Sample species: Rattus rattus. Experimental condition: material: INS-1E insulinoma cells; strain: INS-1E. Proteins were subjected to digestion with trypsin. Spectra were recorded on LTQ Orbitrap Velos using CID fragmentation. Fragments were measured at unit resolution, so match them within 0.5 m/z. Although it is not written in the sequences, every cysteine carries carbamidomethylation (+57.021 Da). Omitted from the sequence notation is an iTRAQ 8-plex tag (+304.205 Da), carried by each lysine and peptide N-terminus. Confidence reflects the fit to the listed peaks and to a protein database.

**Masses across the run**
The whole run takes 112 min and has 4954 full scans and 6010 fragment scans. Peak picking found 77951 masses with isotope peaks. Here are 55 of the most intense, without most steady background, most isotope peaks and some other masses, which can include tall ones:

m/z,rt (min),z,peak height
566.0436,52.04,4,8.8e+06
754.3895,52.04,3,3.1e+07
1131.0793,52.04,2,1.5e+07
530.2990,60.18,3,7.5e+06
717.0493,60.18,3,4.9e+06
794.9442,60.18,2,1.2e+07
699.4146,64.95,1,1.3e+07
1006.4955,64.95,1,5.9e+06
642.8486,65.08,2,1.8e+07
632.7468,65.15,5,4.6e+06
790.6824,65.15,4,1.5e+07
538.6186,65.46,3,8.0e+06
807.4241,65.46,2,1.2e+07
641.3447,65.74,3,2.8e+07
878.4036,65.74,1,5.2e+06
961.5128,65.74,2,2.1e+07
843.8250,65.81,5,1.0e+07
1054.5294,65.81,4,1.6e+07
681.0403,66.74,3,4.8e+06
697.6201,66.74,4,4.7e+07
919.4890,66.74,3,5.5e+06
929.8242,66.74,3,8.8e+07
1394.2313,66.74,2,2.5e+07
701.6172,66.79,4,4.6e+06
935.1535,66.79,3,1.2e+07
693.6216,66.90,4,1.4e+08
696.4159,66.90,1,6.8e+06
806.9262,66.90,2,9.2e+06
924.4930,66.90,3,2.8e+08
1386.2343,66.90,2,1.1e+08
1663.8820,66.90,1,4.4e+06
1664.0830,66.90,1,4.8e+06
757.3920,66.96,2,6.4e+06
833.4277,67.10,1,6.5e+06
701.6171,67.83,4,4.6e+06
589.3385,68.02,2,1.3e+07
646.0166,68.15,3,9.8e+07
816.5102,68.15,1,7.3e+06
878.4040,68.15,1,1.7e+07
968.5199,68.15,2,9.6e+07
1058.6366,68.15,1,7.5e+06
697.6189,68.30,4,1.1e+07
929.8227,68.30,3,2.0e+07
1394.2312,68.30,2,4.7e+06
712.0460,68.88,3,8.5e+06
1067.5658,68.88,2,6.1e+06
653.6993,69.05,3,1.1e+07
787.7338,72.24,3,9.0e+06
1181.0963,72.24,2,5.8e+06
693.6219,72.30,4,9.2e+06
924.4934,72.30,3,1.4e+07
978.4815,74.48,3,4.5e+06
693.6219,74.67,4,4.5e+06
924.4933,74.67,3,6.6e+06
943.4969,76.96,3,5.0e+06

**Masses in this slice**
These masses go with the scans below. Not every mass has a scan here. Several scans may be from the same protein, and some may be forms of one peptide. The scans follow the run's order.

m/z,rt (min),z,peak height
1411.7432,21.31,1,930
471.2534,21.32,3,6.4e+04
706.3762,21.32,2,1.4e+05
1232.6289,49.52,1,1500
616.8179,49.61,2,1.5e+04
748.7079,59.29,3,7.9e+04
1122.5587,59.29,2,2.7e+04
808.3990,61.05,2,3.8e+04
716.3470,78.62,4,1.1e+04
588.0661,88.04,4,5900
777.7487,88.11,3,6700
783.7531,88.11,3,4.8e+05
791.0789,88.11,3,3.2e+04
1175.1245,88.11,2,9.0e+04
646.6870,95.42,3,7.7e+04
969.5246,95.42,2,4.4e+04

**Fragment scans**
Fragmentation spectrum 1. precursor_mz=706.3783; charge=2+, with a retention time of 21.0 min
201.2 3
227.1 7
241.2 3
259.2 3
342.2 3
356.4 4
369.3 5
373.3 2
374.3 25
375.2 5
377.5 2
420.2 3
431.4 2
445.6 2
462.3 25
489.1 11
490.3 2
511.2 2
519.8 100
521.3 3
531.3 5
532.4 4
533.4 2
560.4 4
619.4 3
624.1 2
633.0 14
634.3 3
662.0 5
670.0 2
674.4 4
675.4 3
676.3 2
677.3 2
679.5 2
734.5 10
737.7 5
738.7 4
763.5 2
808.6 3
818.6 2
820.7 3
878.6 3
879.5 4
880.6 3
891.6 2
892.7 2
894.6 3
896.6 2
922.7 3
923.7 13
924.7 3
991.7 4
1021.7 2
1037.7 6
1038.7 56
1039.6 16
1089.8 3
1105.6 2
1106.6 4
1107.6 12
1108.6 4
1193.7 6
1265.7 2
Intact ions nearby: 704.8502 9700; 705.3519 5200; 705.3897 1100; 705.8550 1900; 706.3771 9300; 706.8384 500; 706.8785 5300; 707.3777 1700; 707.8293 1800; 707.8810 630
Possible sequences:
#1 KADDPEE	95%
From: Phosphodiesterase (Pde1c, A0ABK0M2Y6, Rattus norvegicus)
Marked peaks:
201.2 3 n/a
227.1 7 n/a
241.2 3 n/a
259.2 3 y2-18
342.2 3 n/a
356.4 4 n/a
369.3 5 n/a
373.3 2 n/a
374.3 25 y3
375.2 5 y3 isotope
377.5 2 n/a
420.2 3 n/a
431.4 2 n/a
445.6 2 n/a
462.3 25 n/a
489.1 11 y4
490.3 2 y4 isotope
511.2 2 n/a
519.8 100 b4^2
521.3 3 n/a
531.3 5 n/a
532.4 4 n/a
533.4 2 n/a
560.4 4 n/a
619.4 3 n/a
624.1 2 n/a
633.0 14 b6^2
634.3 3 n/a
662.0 5 n/a
670.0 2 n/a
674.4 4 n/a
675.4 3 n/a
676.3 2 n/a
677.3 2 n/a
679.5 2 n/a
734.5 10 n/a
737.7 5 b1
738.7 4 n/a
763.5 2 n/a
808.6 3 b2
818.6 2 n/a
820.7 3 n/a
878.6 3 n/a
879.5 4 n/a
880.6 3 n/a
891.6 2 n/a
892.7 2 n/a
894.6 3 n/a
896.6 2 n/a
922.7 3 n/a
923.7 13 b3
924.7 3 b3 isotope
991.7 4 n/a
1021.7 2 b4-17
1037.7 6 n/a
1038.7 56 b4
1039.6 16 b4 isotope
1089.8 3 n/a
1105.6 2 n/a
1106.6 4 n/a
1107.6 12 n/a
1108.6 4 n/a
1193.7 6 n/a
1265.7 2 n/a

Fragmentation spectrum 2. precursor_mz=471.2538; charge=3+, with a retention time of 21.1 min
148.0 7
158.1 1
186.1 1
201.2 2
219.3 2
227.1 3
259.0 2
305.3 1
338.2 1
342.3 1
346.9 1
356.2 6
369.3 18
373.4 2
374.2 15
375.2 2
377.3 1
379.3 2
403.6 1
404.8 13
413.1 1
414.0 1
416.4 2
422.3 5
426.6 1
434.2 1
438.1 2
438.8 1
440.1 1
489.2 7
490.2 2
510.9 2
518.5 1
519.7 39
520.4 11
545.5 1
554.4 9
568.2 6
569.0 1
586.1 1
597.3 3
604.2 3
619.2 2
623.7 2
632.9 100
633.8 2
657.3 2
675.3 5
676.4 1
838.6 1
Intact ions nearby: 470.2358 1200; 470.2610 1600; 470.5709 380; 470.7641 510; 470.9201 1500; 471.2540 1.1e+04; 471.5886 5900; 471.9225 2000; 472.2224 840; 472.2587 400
Same neutral mass as scan 1, at another charge and at about the same time. The peaks in common include that scan's b4^2, b6^2, y3 and y4.
Possible sequences:
#1 KADDPEE	99%
From: Phosphodiesterase (Pde1c, A0ABK0M2Y6, Rattus norvegicus)
Marked peaks:
148.0 7 y1
158.1 1 n/a
186.1 1 n/a
201.2 2 n/a
219.3 2 n/a
227.1 3 n/a
259.0 2 y2-18
305.3 1 n/a
338.2 1 n/a
342.3 1 n/a
346.9 1 n/a
356.2 6 y3-18
369.3 18 b1^2
373.4 2 n/a
374.2 15 y3
375.2 2 y3 isotope
377.3 1 n/a
379.3 2 n/a
403.6 1 n/a
404.8 13 b2^2
413.1 1 n/a
414.0 1 n/a
416.4 2 n/a
422.3 5 n/a
426.6 1 n/a
434.2 1 n/a
438.1 2 n/a
438.8 1 n/a
440.1 1 n/a
489.2 7 y4
490.2 2 y4 isotope
510.9 2 n/a
518.5 1 n/a
519.7 39 b4^2
520.4 11 n/a
545.5 1 n/a
554.4 9 n/a
568.2 6 b5^2
569.0 1 n/a
586.1 1 n/a
597.3 3 n/a
604.2 3 y5
619.2 2 n/a
623.7 2 n/a
632.9 100 b6^2
633.8 2 n/a
657.3 2 y6-18
675.3 5 y6
676.4 1 y6 isotope
838.6 1 n/a

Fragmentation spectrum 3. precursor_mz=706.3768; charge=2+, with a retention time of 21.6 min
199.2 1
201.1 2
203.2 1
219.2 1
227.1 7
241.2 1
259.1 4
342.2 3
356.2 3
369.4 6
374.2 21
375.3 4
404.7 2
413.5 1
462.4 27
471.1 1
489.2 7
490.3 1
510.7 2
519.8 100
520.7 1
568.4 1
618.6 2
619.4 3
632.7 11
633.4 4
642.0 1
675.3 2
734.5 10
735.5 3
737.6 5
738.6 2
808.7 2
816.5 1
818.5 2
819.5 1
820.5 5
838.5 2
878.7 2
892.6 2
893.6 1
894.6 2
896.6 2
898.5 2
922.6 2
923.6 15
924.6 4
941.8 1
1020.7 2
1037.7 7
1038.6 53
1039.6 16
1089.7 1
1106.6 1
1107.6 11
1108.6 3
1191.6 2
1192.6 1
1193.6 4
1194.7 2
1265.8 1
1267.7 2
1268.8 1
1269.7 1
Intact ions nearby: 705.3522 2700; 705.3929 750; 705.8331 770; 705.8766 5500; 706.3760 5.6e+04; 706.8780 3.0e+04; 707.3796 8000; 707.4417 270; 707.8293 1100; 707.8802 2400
Same neutral mass as scan 2, at another charge. Recurring here: scan 2's b4^2, b6^2, y3, y4 and y6.
Possible sequences:
#1 KADDPEE	99%
From: Phosphodiesterase (Pde1c, A0ABK0M2Y6, Rattus norvegicus)
Marked peaks:
199.2 1 n/a
201.1 2 n/a
203.2 1 n/a
219.2 1 n/a
227.1 7 n/a
241.2 1 n/a
259.1 4 y2-18
342.2 3 n/a
356.2 3 y3-18
369.4 6 n/a
374.2 21 y3
375.3 4 y3 isotope
404.7 2 n/a
413.5 1 n/a
462.4 27 n/a
471.1 1 n/a
489.2 7 y4
490.3 1 y4 isotope
510.7 2 n/a
519.8 100 b4^2
520.7 1 n/a
568.4 1 n/a
618.6 2 n/a
619.4 3 n/a
632.7 11 b6^2
633.4 4 n/a
642.0 1 n/a
675.3 2 y6
734.5 10 n/a
735.5 3 n/a
737.6 5 b1
738.6 2 b1 isotope
808.7 2 n/a
816.5 1 n/a
818.5 2 n/a
819.5 1 n/a
820.5 5 n/a
838.5 2 n/a
878.7 2 n/a
892.6 2 n/a
893.6 1 n/a
894.6 2 n/a
896.6 2 n/a
898.5 2 n/a
922.6 2 n/a
923.6 15 b3
924.6 4 b3 isotope
941.8 1 n/a
1020.7 2 n/a
1037.7 7 n/a
1038.6 53 b4
1039.6 16 b4 isotope
1089.7 1 n/a
1106.6 1 n/a
1107.6 11 n/a
1108.6 3 n/a
1191.6 2 n/a
1192.6 1 n/a
1193.6 4 n/a
1194.7 2 n/a
1265.8 1 n/a
1267.7 2 n/a
1268.8 1 n/a
1269.7 1 n/a

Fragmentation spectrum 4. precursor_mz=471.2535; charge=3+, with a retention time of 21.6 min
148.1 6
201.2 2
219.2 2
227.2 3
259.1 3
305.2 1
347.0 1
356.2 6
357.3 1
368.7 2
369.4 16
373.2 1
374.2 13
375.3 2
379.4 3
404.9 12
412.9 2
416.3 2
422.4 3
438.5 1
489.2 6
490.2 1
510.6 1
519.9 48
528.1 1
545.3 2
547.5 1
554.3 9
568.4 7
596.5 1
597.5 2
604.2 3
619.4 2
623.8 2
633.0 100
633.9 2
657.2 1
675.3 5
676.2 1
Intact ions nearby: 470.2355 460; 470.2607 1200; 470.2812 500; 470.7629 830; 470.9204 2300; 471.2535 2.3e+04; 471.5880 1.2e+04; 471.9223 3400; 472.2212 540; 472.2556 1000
The same neutral mass as scan 3, in a different charge state and at about the same time. Shared peaks include scan 3's b4^2, b6^2, y3, y4 and y6.
Possible sequences:
#1 KADDPEE	99%
From: Phosphodiesterase (Pde1c, A0ABK0M2Y6, Rattus norvegicus)
Marked peaks:
148.1 6 y1
201.2 2 n/a
219.2 2 n/a
227.2 3 n/a
259.1 3 y2-18
305.2 1 n/a
347.0 1 n/a
356.2 6 y3-18
357.3 1 y3-18 isotope
368.7 2 n/a
369.4 16 b1^2
373.2 1 n/a
374.2 13 y3
375.3 2 y3 isotope
379.4 3 n/a
404.9 12 b2^2
412.9 2 n/a
416.3 2 n/a
422.4 3 n/a
438.5 1 n/a
489.2 6 y4
490.2 1 y4 isotope
510.6 1 n/a
519.9 48 b4^2
528.1 1 n/a
545.3 2 n/a
547.5 1 n/a
554.3 9 n/a
568.4 7 b5^2
596.5 1 n/a
597.5 2 n/a
604.2 3 y5
619.4 2 n/a
623.8 2 n/a
633.0 100 b6^2
633.9 2 n/a
657.2 1 n/a
675.3 5 y6
676.2 1 y6 isotope

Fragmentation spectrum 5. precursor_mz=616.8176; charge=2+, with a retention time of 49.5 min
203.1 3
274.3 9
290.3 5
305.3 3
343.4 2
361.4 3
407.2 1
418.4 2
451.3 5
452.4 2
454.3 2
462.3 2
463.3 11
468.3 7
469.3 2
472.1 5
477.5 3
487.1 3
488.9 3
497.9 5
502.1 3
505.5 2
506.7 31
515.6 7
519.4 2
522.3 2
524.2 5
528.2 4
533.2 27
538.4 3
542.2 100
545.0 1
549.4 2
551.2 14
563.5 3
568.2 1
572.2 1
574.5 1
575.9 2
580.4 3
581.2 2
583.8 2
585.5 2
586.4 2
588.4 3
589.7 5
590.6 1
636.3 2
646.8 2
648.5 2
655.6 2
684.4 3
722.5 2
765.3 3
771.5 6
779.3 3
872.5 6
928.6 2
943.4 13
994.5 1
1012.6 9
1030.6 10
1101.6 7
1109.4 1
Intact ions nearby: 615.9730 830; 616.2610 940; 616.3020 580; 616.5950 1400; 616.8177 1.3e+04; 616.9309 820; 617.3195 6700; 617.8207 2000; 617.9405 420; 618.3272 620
Possible sequences:
#1 YESSTASAL	99%
From: Small ribosomal subunit protein uS15 (Rps13, P62278, Rattus norvegicus)
Marked peaks:
203.1 3 y2
274.3 9 n/a
290.3 5 y3
305.3 3 n/a
343.4 2 n/a
361.4 3 n/a
407.2 1 n/a
418.4 2 n/a
451.3 5 n/a
452.4 2 n/a
454.3 2 n/a
462.3 2 y5
463.3 11 n/a
468.3 7 b1
469.3 2 b1 isotope
472.1 5 n/a
477.5 3 n/a
487.1 3 n/a
488.9 3 n/a
497.9 5 n/a
502.1 3 n/a
505.5 2 n/a
506.7 31 n/a
515.6 7 n/a
519.4 2 n/a
522.3 2 n/a
524.2 5 n/a
528.2 4 n/a
533.2 27 n/a
538.4 3 n/a
542.2 100 n/a
545.0 1 n/a
549.4 2 n/a
551.2 14 n/a
563.5 3 n/a
568.2 1 n/a
572.2 1 n/a
574.5 1 n/a
575.9 2 n/a
580.4 3 b2-17
581.2 2 n/a
583.8 2 n/a
585.5 2 n/a
586.4 2 n/a
588.4 3 n/a
589.7 5 n/a
590.6 1 n/a
636.3 2 n/a
646.8 2 n/a
648.5 2 n/a
655.6 2 n/a
684.4 3 b3
722.5 2 n/a
765.3 3 n/a
771.5 6 b4
779.3 3 n/a
872.5 6 b5
928.6 2 n/a
943.4 13 b6
994.5 1 n/a
1012.6 9 b7-18
1030.6 10 b7
1101.6 7 b8
1109.4 1 n/a

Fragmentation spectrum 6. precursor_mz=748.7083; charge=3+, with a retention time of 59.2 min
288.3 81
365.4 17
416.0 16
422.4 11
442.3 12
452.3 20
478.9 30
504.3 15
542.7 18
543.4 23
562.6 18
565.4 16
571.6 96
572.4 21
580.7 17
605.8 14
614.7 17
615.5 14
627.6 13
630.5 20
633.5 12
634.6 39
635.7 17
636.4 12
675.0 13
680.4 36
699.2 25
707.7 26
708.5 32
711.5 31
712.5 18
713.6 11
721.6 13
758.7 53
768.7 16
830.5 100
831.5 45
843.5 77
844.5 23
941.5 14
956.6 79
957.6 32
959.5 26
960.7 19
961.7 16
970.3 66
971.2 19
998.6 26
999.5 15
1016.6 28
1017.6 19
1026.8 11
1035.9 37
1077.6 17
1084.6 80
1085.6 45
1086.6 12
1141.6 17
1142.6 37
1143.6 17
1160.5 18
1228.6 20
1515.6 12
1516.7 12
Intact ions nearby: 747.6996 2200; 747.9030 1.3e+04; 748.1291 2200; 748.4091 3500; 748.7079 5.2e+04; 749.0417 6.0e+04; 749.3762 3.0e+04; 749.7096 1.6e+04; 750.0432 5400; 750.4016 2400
Possible sequences:
#1 M[Oxidation]LDYLQGSGETPQTDIR	99%
From: Glucosidase II alpha subunit (Ganab, D3ZAN3, Rattus norvegicus)
Marked peaks:
288.3 81 y2
365.4 17 y6^2
416.0 16 y7^2
422.4 11 b4^2
442.3 12 n/a
452.3 20 b1
478.9 30 b5^2
504.3 15 y4
542.7 18 n/a
543.4 23 n/a
562.6 18 n/a
565.4 16 b2
571.6 96 n/a
572.4 21 n/a
580.7 17 y11^2
605.8 14 n/a
614.7 17 n/a
615.5 14 n/a
627.6 13 n/a
630.5 20 n/a
633.5 12 n/a
634.6 39 b9-18^2
635.7 17 n/a
636.4 12 n/a
675.0 13 n/a
680.4 36 b3
699.2 25 n/a
707.7 26 n/a
708.5 32 n/a
711.5 31 n/a
712.5 18 n/a
713.6 11 n/a
721.6 13 n/a
758.7 53 b11^2
768.7 16 n/a
830.5 100 y7
831.5 45 y7 isotope
843.5 77 b4
844.5 23 b4 isotope
941.5 14 y8-18
956.6 79 b5
957.6 32 b5 isotope
959.5 26 y8
960.7 19 y8 isotope
961.7 16 n/a
970.3 66 b15-18^2
971.2 19 n/a
998.6 26 y9-18
999.5 15 y9-18 isotope
1016.6 28 y9
1017.6 19 y9 isotope
1026.8 11 b16-18^2
1035.9 37 b16^2
1077.6 17 n/a
1084.6 80 b6
1085.6 45 b6 isotope
1086.6 12 n/a
1141.6 17 b7
1142.6 37 n/a
1143.6 17 n/a
1160.5 18 y11
1228.6 20 b8
1515.6 12 n/a
1516.7 12 n/a

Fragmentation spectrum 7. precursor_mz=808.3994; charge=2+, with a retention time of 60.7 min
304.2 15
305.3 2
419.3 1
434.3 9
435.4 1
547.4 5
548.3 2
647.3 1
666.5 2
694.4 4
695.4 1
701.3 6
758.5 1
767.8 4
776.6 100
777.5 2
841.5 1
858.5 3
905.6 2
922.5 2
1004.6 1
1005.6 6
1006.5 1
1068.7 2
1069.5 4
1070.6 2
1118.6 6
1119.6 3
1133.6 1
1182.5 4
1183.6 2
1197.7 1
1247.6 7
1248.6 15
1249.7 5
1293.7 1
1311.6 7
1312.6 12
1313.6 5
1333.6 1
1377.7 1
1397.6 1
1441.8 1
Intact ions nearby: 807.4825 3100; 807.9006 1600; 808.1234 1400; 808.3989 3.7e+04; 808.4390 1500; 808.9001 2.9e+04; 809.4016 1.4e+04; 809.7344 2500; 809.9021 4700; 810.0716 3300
Possible sequences:
#1 EIFM[Oxidation]QVEDER	99%
From: Myosin-10 (Myh10, Q9JLT0, Rattus norvegicus)
Marked peaks:
304.2 15 y2
305.3 2 n/a
419.3 1 y3
434.3 9 b1
435.4 1 b1 isotope
547.4 5 b2
548.3 2 n/a
647.3 1 n/a
666.5 2 a3
694.4 4 b3
695.4 1 b3 isotope
701.3 6 n/a
758.5 1 n/a
767.8 4 n/a
776.6 100 n/a
777.5 2 n/a
841.5 1 b4
858.5 3 n/a
905.6 2 n/a
922.5 2 n/a
1004.6 1 n/a
1005.6 6 n/a
1006.5 1 n/a
1068.7 2 b6
1069.5 4 y8
1070.6 2 y8 isotope
1118.6 6 n/a
1119.6 3 n/a
1133.6 1 n/a
1182.5 4 y9
1183.6 2 y9 isotope
1197.7 1 b7
1247.6 7 n/a
1248.6 15 n/a
1249.7 5 n/a
1293.7 1 n/a
1311.6 7 n/a
1312.6 12 b8
1313.6 5 b8 isotope
1333.6 1 n/a
1377.7 1 n/a
1397.6 1 n/a
1441.8 1 b9

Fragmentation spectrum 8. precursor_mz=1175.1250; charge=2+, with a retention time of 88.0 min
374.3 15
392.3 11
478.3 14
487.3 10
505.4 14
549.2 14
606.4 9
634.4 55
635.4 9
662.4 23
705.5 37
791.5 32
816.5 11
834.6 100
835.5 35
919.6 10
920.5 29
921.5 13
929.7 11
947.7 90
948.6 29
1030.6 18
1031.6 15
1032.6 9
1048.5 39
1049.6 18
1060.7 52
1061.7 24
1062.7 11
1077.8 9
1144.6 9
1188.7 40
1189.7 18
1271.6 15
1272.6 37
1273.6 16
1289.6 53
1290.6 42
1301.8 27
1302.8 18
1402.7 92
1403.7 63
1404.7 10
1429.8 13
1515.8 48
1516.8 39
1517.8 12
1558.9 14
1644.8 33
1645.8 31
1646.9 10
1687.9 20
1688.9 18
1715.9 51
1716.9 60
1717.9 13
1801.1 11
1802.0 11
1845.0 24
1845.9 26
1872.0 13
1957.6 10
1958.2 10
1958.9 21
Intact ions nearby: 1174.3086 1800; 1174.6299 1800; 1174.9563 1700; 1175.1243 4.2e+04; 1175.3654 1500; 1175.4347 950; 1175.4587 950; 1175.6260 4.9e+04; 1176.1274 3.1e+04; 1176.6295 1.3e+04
Possible sequences:
#1 SLEAEILQLQEELASSER	99%
From: Myosin-10 (Myh10, Q9JLT0, Rattus norvegicus)
Marked peaks:
374.3 15 n/a
392.3 11 b1
478.3 14 y4
487.3 10 b2-18
505.4 14 b2
549.2 14 y5
606.4 9 a3
634.4 55 b3
635.4 9 b3 isotope
662.4 23 y6
705.5 37 b4
791.5 32 y7
816.5 11 b5-18
834.6 100 b5
835.5 35 b5 isotope
919.6 10 a6
920.5 29 y8
921.5 13 y8 isotope
929.7 11 b6-18
947.7 90 b6
948.6 29 b6 isotope
1030.6 18 y9-18
1031.6 15 n/a
1032.6 9 n/a
1048.5 39 y9
1049.6 18 y9 isotope
1060.7 52 b7
1061.7 24 b7 isotope
1062.7 11 n/a
1077.8 9 n/a
1144.6 9 y10-17
1188.7 40 b8
1189.7 18 b8 isotope
1271.6 15 y11-18
1272.6 37 y11-17
1273.6 16 y11-17 isotope
1289.6 53 y11
1290.6 42 y11 isotope
1301.8 27 b9
1302.8 18 b9 isotope
1402.7 92 y12
1403.7 63 y12 isotope
1404.7 10 n/a
1429.8 13 b10
1515.8 48 y13
1516.8 39 y13 isotope
1517.8 12 n/a
1558.9 14 b11
1644.8 33 y14
1645.8 31 y14 isotope
1646.9 10 n/a
1687.9 20 b12
1688.9 18 b12 isotope
1715.9 51 y15
1716.9 60 y15 isotope
1717.9 13 n/a
1801.1 11 b13
1802.0 11 b13 isotope
1845.0 24 y16
1845.9 26 y16 isotope
1872.0 13 b14
1957.6 10 n/a
1958.2 10 y17
1958.9 21 n/a

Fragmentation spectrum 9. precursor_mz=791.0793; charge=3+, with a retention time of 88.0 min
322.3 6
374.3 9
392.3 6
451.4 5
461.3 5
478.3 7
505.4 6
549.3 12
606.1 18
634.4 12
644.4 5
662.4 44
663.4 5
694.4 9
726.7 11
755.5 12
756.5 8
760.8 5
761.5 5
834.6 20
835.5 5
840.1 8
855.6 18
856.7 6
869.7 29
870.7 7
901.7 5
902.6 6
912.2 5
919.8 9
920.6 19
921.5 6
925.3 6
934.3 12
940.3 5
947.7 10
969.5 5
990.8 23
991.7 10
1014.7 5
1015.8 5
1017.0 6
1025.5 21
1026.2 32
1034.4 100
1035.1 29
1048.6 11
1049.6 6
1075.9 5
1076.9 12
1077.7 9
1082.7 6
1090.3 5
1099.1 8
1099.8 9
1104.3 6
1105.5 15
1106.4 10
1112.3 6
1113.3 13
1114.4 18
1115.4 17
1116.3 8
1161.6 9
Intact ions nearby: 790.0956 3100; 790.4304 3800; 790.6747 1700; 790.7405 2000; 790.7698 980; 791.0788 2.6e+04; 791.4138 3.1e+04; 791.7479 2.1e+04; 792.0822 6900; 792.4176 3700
Compared with scan 8, the neutral mass is about 21.98 Da heavier. Shared peaks include that scan's b1, b2, b3, y4, y5, y6, y8 and y9. Moved by the same mass: that scan's b6 to 969.5, b7 to 1082.7.
Possible sequences:
#1 SLEAEILQLQEELASSER with a sodium ion in place of a proton (+21.982 Da); the site is not settled	90%
From: Myosin-10 (Myh10, Q9JLT0, Rattus norvegicus)
Marked peaks:
322.3 6 n/a
374.3 9 y3-17
392.3 6 b1
451.4 5 n/a
461.3 5 n/a
478.3 7 y4
505.4 6 b2
549.3 12 y5
606.1 18 n/a
634.4 12 b3
644.4 5 y6-18
662.4 44 y6
663.4 5 y6 isotope
694.4 9 n/a
726.7 11 b10^2
755.5 12 n/a
756.5 8 n/a
760.8 5 n/a
761.5 5 n/a
834.6 20 n/a
835.5 5 n/a
840.1 8 n/a
855.6 18 b12^2
856.7 6 n/a
869.7 29 y15^2
870.7 7 n/a
901.7 5 n/a
902.6 6 n/a
912.2 5 b13^2
919.8 9 n/a
920.6 19 y8
921.5 6 y8 isotope
925.3 6 n/a
934.3 12 y16^2
940.3 5 n/a
947.7 10 b14^2
969.5 5 b6
990.8 23 y17^2
991.7 10 n/a
1014.7 5 n/a
1015.8 5 n/a
1017.0 6 n/a
1025.5 21 n/a
1026.2 32 n/a
1034.4 100 b16^2
1035.1 29 n/a
1048.6 11 y9
1049.6 6 y9 isotope
1075.9 5 n/a
1076.9 12 n/a
1077.7 9 n/a
1082.7 6 b7
1090.3 5 b17-18^2
1099.1 8 b17^2
1099.8 9 n/a
1104.3 6 n/a
1105.5 15 n/a
1106.4 10 n/a
1112.3 6 n/a
1113.3 13 n/a
1114.4 18 n/a
1115.4 17 n/a
1116.3 8 n/a
1161.6 9 y10

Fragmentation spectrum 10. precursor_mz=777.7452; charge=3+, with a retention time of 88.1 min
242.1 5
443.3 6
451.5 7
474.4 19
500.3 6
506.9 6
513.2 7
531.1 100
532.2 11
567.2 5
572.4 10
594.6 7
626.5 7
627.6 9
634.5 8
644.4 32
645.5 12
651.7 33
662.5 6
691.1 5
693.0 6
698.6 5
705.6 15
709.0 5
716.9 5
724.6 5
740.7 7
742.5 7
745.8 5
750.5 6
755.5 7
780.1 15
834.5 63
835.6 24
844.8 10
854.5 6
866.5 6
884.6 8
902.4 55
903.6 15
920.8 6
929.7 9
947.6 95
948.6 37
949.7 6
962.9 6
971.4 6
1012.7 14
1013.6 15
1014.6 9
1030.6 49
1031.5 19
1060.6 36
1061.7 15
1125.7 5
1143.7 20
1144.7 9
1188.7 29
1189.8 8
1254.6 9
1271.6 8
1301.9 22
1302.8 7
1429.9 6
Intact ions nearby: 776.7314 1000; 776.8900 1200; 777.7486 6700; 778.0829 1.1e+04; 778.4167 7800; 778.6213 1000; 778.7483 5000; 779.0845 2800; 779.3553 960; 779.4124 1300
Compared with scan 8, this peptide measures about 18.02 Da lighter. The peaks in common include that scan's b3, b4, b5, b6, b7, b8, b9 and b10. Shifted by that mass: that scan's y6 to 644.4, y8 to 902.4, y9 to 1030.6, y11 to 1271.6.
Possible sequences:
#1 SLEAEILQLQEELAS[Dehydrated]SER	50%
#2 SLEAEILQLQEELASS[Dehydrated]ER	30%
The peaks do not settle the modification site.
From: Myosin-10 (Myh10, Q9JLT0, Rattus norvegicus)
Marked peaks (best match):
242.1 5 n/a
443.3 6 n/a
451.5 7 n/a
474.4 19 b6^2
500.3 6 n/a
506.9 6 y9-18^2
513.2 7 y5-18
531.1 100 b7^2 or y5
532.2 11 n/a
567.2 5 n/a
572.4 10 y10^2
594.6 7 n/a
626.5 7 y6-18
627.6 9 y11-18^2
634.5 8 b3
644.4 32 y6
645.5 12 y6 isotope
651.7 33 b9^2
662.5 6 n/a
691.1 5 n/a
693.0 6 y12^2
698.6 5 n/a
705.6 15 b4
709.0 5 n/a
716.9 5 n/a
724.6 5 n/a
740.7 7 n/a
742.5 7 n/a
745.8 5 n/a
750.5 6 n/a
755.5 7 y7-18
780.1 15 b11^2
834.5 63 b5
835.6 24 b5 isotope
844.8 10 b12^2
854.5 6 n/a
866.5 6 n/a
884.6 8 n/a
902.4 55 y8
903.6 15 y8 isotope
920.8 6 n/a
929.7 9 n/a
947.6 95 b6
948.6 37 b6 isotope
949.7 6 n/a
962.9 6 n/a
971.4 6 b15^2
1012.7 14 n/a
1013.6 15 n/a
1014.6 9 n/a
1030.6 49 y9
1031.5 19 y9 isotope
1060.6 36 b7
1061.7 15 b7 isotope
1125.7 5 n/a
1143.7 20 y10
1144.7 9 y10 isotope
1188.7 29 b8
1189.8 8 b8 isotope
1254.6 9 n/a
1271.6 8 y11
1301.9 22 b9
1302.8 7 b9 isotope
1429.9 6 b10

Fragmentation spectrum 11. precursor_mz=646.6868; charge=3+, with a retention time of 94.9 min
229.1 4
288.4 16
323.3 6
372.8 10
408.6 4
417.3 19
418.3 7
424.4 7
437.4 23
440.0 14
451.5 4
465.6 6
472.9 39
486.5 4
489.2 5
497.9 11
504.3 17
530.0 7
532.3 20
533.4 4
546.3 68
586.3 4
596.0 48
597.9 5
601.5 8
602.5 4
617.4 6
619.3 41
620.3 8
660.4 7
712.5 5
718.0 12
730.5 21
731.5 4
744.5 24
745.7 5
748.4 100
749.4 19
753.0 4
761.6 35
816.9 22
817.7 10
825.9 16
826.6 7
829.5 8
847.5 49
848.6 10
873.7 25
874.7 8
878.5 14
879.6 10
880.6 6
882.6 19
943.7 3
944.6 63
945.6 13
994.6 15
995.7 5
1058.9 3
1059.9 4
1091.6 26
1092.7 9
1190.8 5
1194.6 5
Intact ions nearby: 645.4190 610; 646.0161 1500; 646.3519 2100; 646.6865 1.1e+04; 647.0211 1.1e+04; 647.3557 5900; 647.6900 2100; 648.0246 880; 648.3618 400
Possible sequences:
#1 LNLVEAFVEDSELR	99%
From: DNA mismatch repair protein (Msh2, F7FQ51, Rattus norvegicus)
Marked peaks:
229.1 4 n/a
288.4 16 y2
323.3 6 n/a
372.8 10 b4^2
408.6 4 n/a
417.3 19 y3
418.3 7 n/a
424.4 7 y7^2
437.4 23 b5^2
440.0 14 n/a
451.5 4 n/a
465.6 6 n/a
472.9 39 b6^2
486.5 4 n/a
489.2 5 n/a
497.9 11 y8^2
504.3 17 y4
530.0 7 n/a
532.3 20 b2
533.4 4 n/a
546.3 68 b7^2
586.3 4 n/a
596.0 48 b8^2
597.9 5 y10^2
601.5 8 y5-18
602.5 4 y5-18 isotope
617.4 6 a3
619.3 41 y5
620.3 8 y5 isotope
660.4 7 b9^2
712.5 5 n/a
718.0 12 b10^2
730.5 21 y6-18
731.5 4 y6-18 isotope
744.5 24 b4
745.7 5 b4 isotope
748.4 100 y6
749.4 19 y6 isotope
753.0 4 n/a
761.6 35 b11^2
816.9 22 n/a
817.7 10 n/a
825.9 16 b12^2
826.6 7 n/a
829.5 8 y7-18
847.5 49 y7
848.6 10 y7 isotope
873.7 25 b5
874.7 8 b5 isotope
878.5 14 n/a
879.6 10 n/a
880.6 6 n/a
882.6 19 b13^2
943.7 3 n/a
944.6 63 b6
945.6 13 b6 isotope
994.6 15 y8
995.7 5 y8 isotope
1058.9 3 n/a
1059.9 4 n/a
1091.6 26 b7
1092.7 9 b7 isotope
1190.8 5 b8
1194.6 5 y10

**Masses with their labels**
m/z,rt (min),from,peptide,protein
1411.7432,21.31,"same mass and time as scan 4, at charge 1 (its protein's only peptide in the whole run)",KADDPEE,Pde1c (rests on one peptide)
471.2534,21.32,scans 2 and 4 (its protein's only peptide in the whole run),KADDPEE,Pde1c (rests on one peptide)
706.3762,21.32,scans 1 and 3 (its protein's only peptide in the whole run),KADDPEE,Pde1c (rests on one peptide)
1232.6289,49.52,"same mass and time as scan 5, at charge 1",YESSTASAL,Rps13
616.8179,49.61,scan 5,YESSTASAL,Rps13
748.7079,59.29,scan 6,M[Oxidation]LDYLQGSGETPQTDIR,Ganab
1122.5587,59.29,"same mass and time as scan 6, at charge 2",M[Oxidation]LDYLQGSGETPQTDIR,Ganab
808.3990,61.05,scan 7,EIFM[Oxidation]QVEDER,Myh10
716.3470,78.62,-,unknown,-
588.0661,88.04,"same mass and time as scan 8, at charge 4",SLEAEILQLQEELASSER,Myh10
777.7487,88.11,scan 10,SLEAEILQLQEELAS[Dehydrated]SER (site uncertain),Myh10
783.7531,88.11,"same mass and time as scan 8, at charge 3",SLEAEILQLQEELASSER,Myh10
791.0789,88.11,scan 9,"SLEAEILQLQEELASSER, carrying a sodium ion in place of a proton (+21.982 Da) at an undetermined site",Myh10
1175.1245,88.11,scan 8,SLEAEILQLQEELASSER,Myh10
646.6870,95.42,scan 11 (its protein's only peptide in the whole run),LNLVEAFVEDSELR,Msh2 (rests on one peptide)
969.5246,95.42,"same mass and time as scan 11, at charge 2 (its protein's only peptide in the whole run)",LNLVEAFVEDSELR,Msh2 (rests on one peptide)

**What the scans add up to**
- Scans 7, 8, 9 and 10: 2 peptides of Myosin-10 (Myh10, Q9JLT0, Rattus norvegicus). These scans cover residues 1684-1701 and 1853-1862 of its 1976 residues.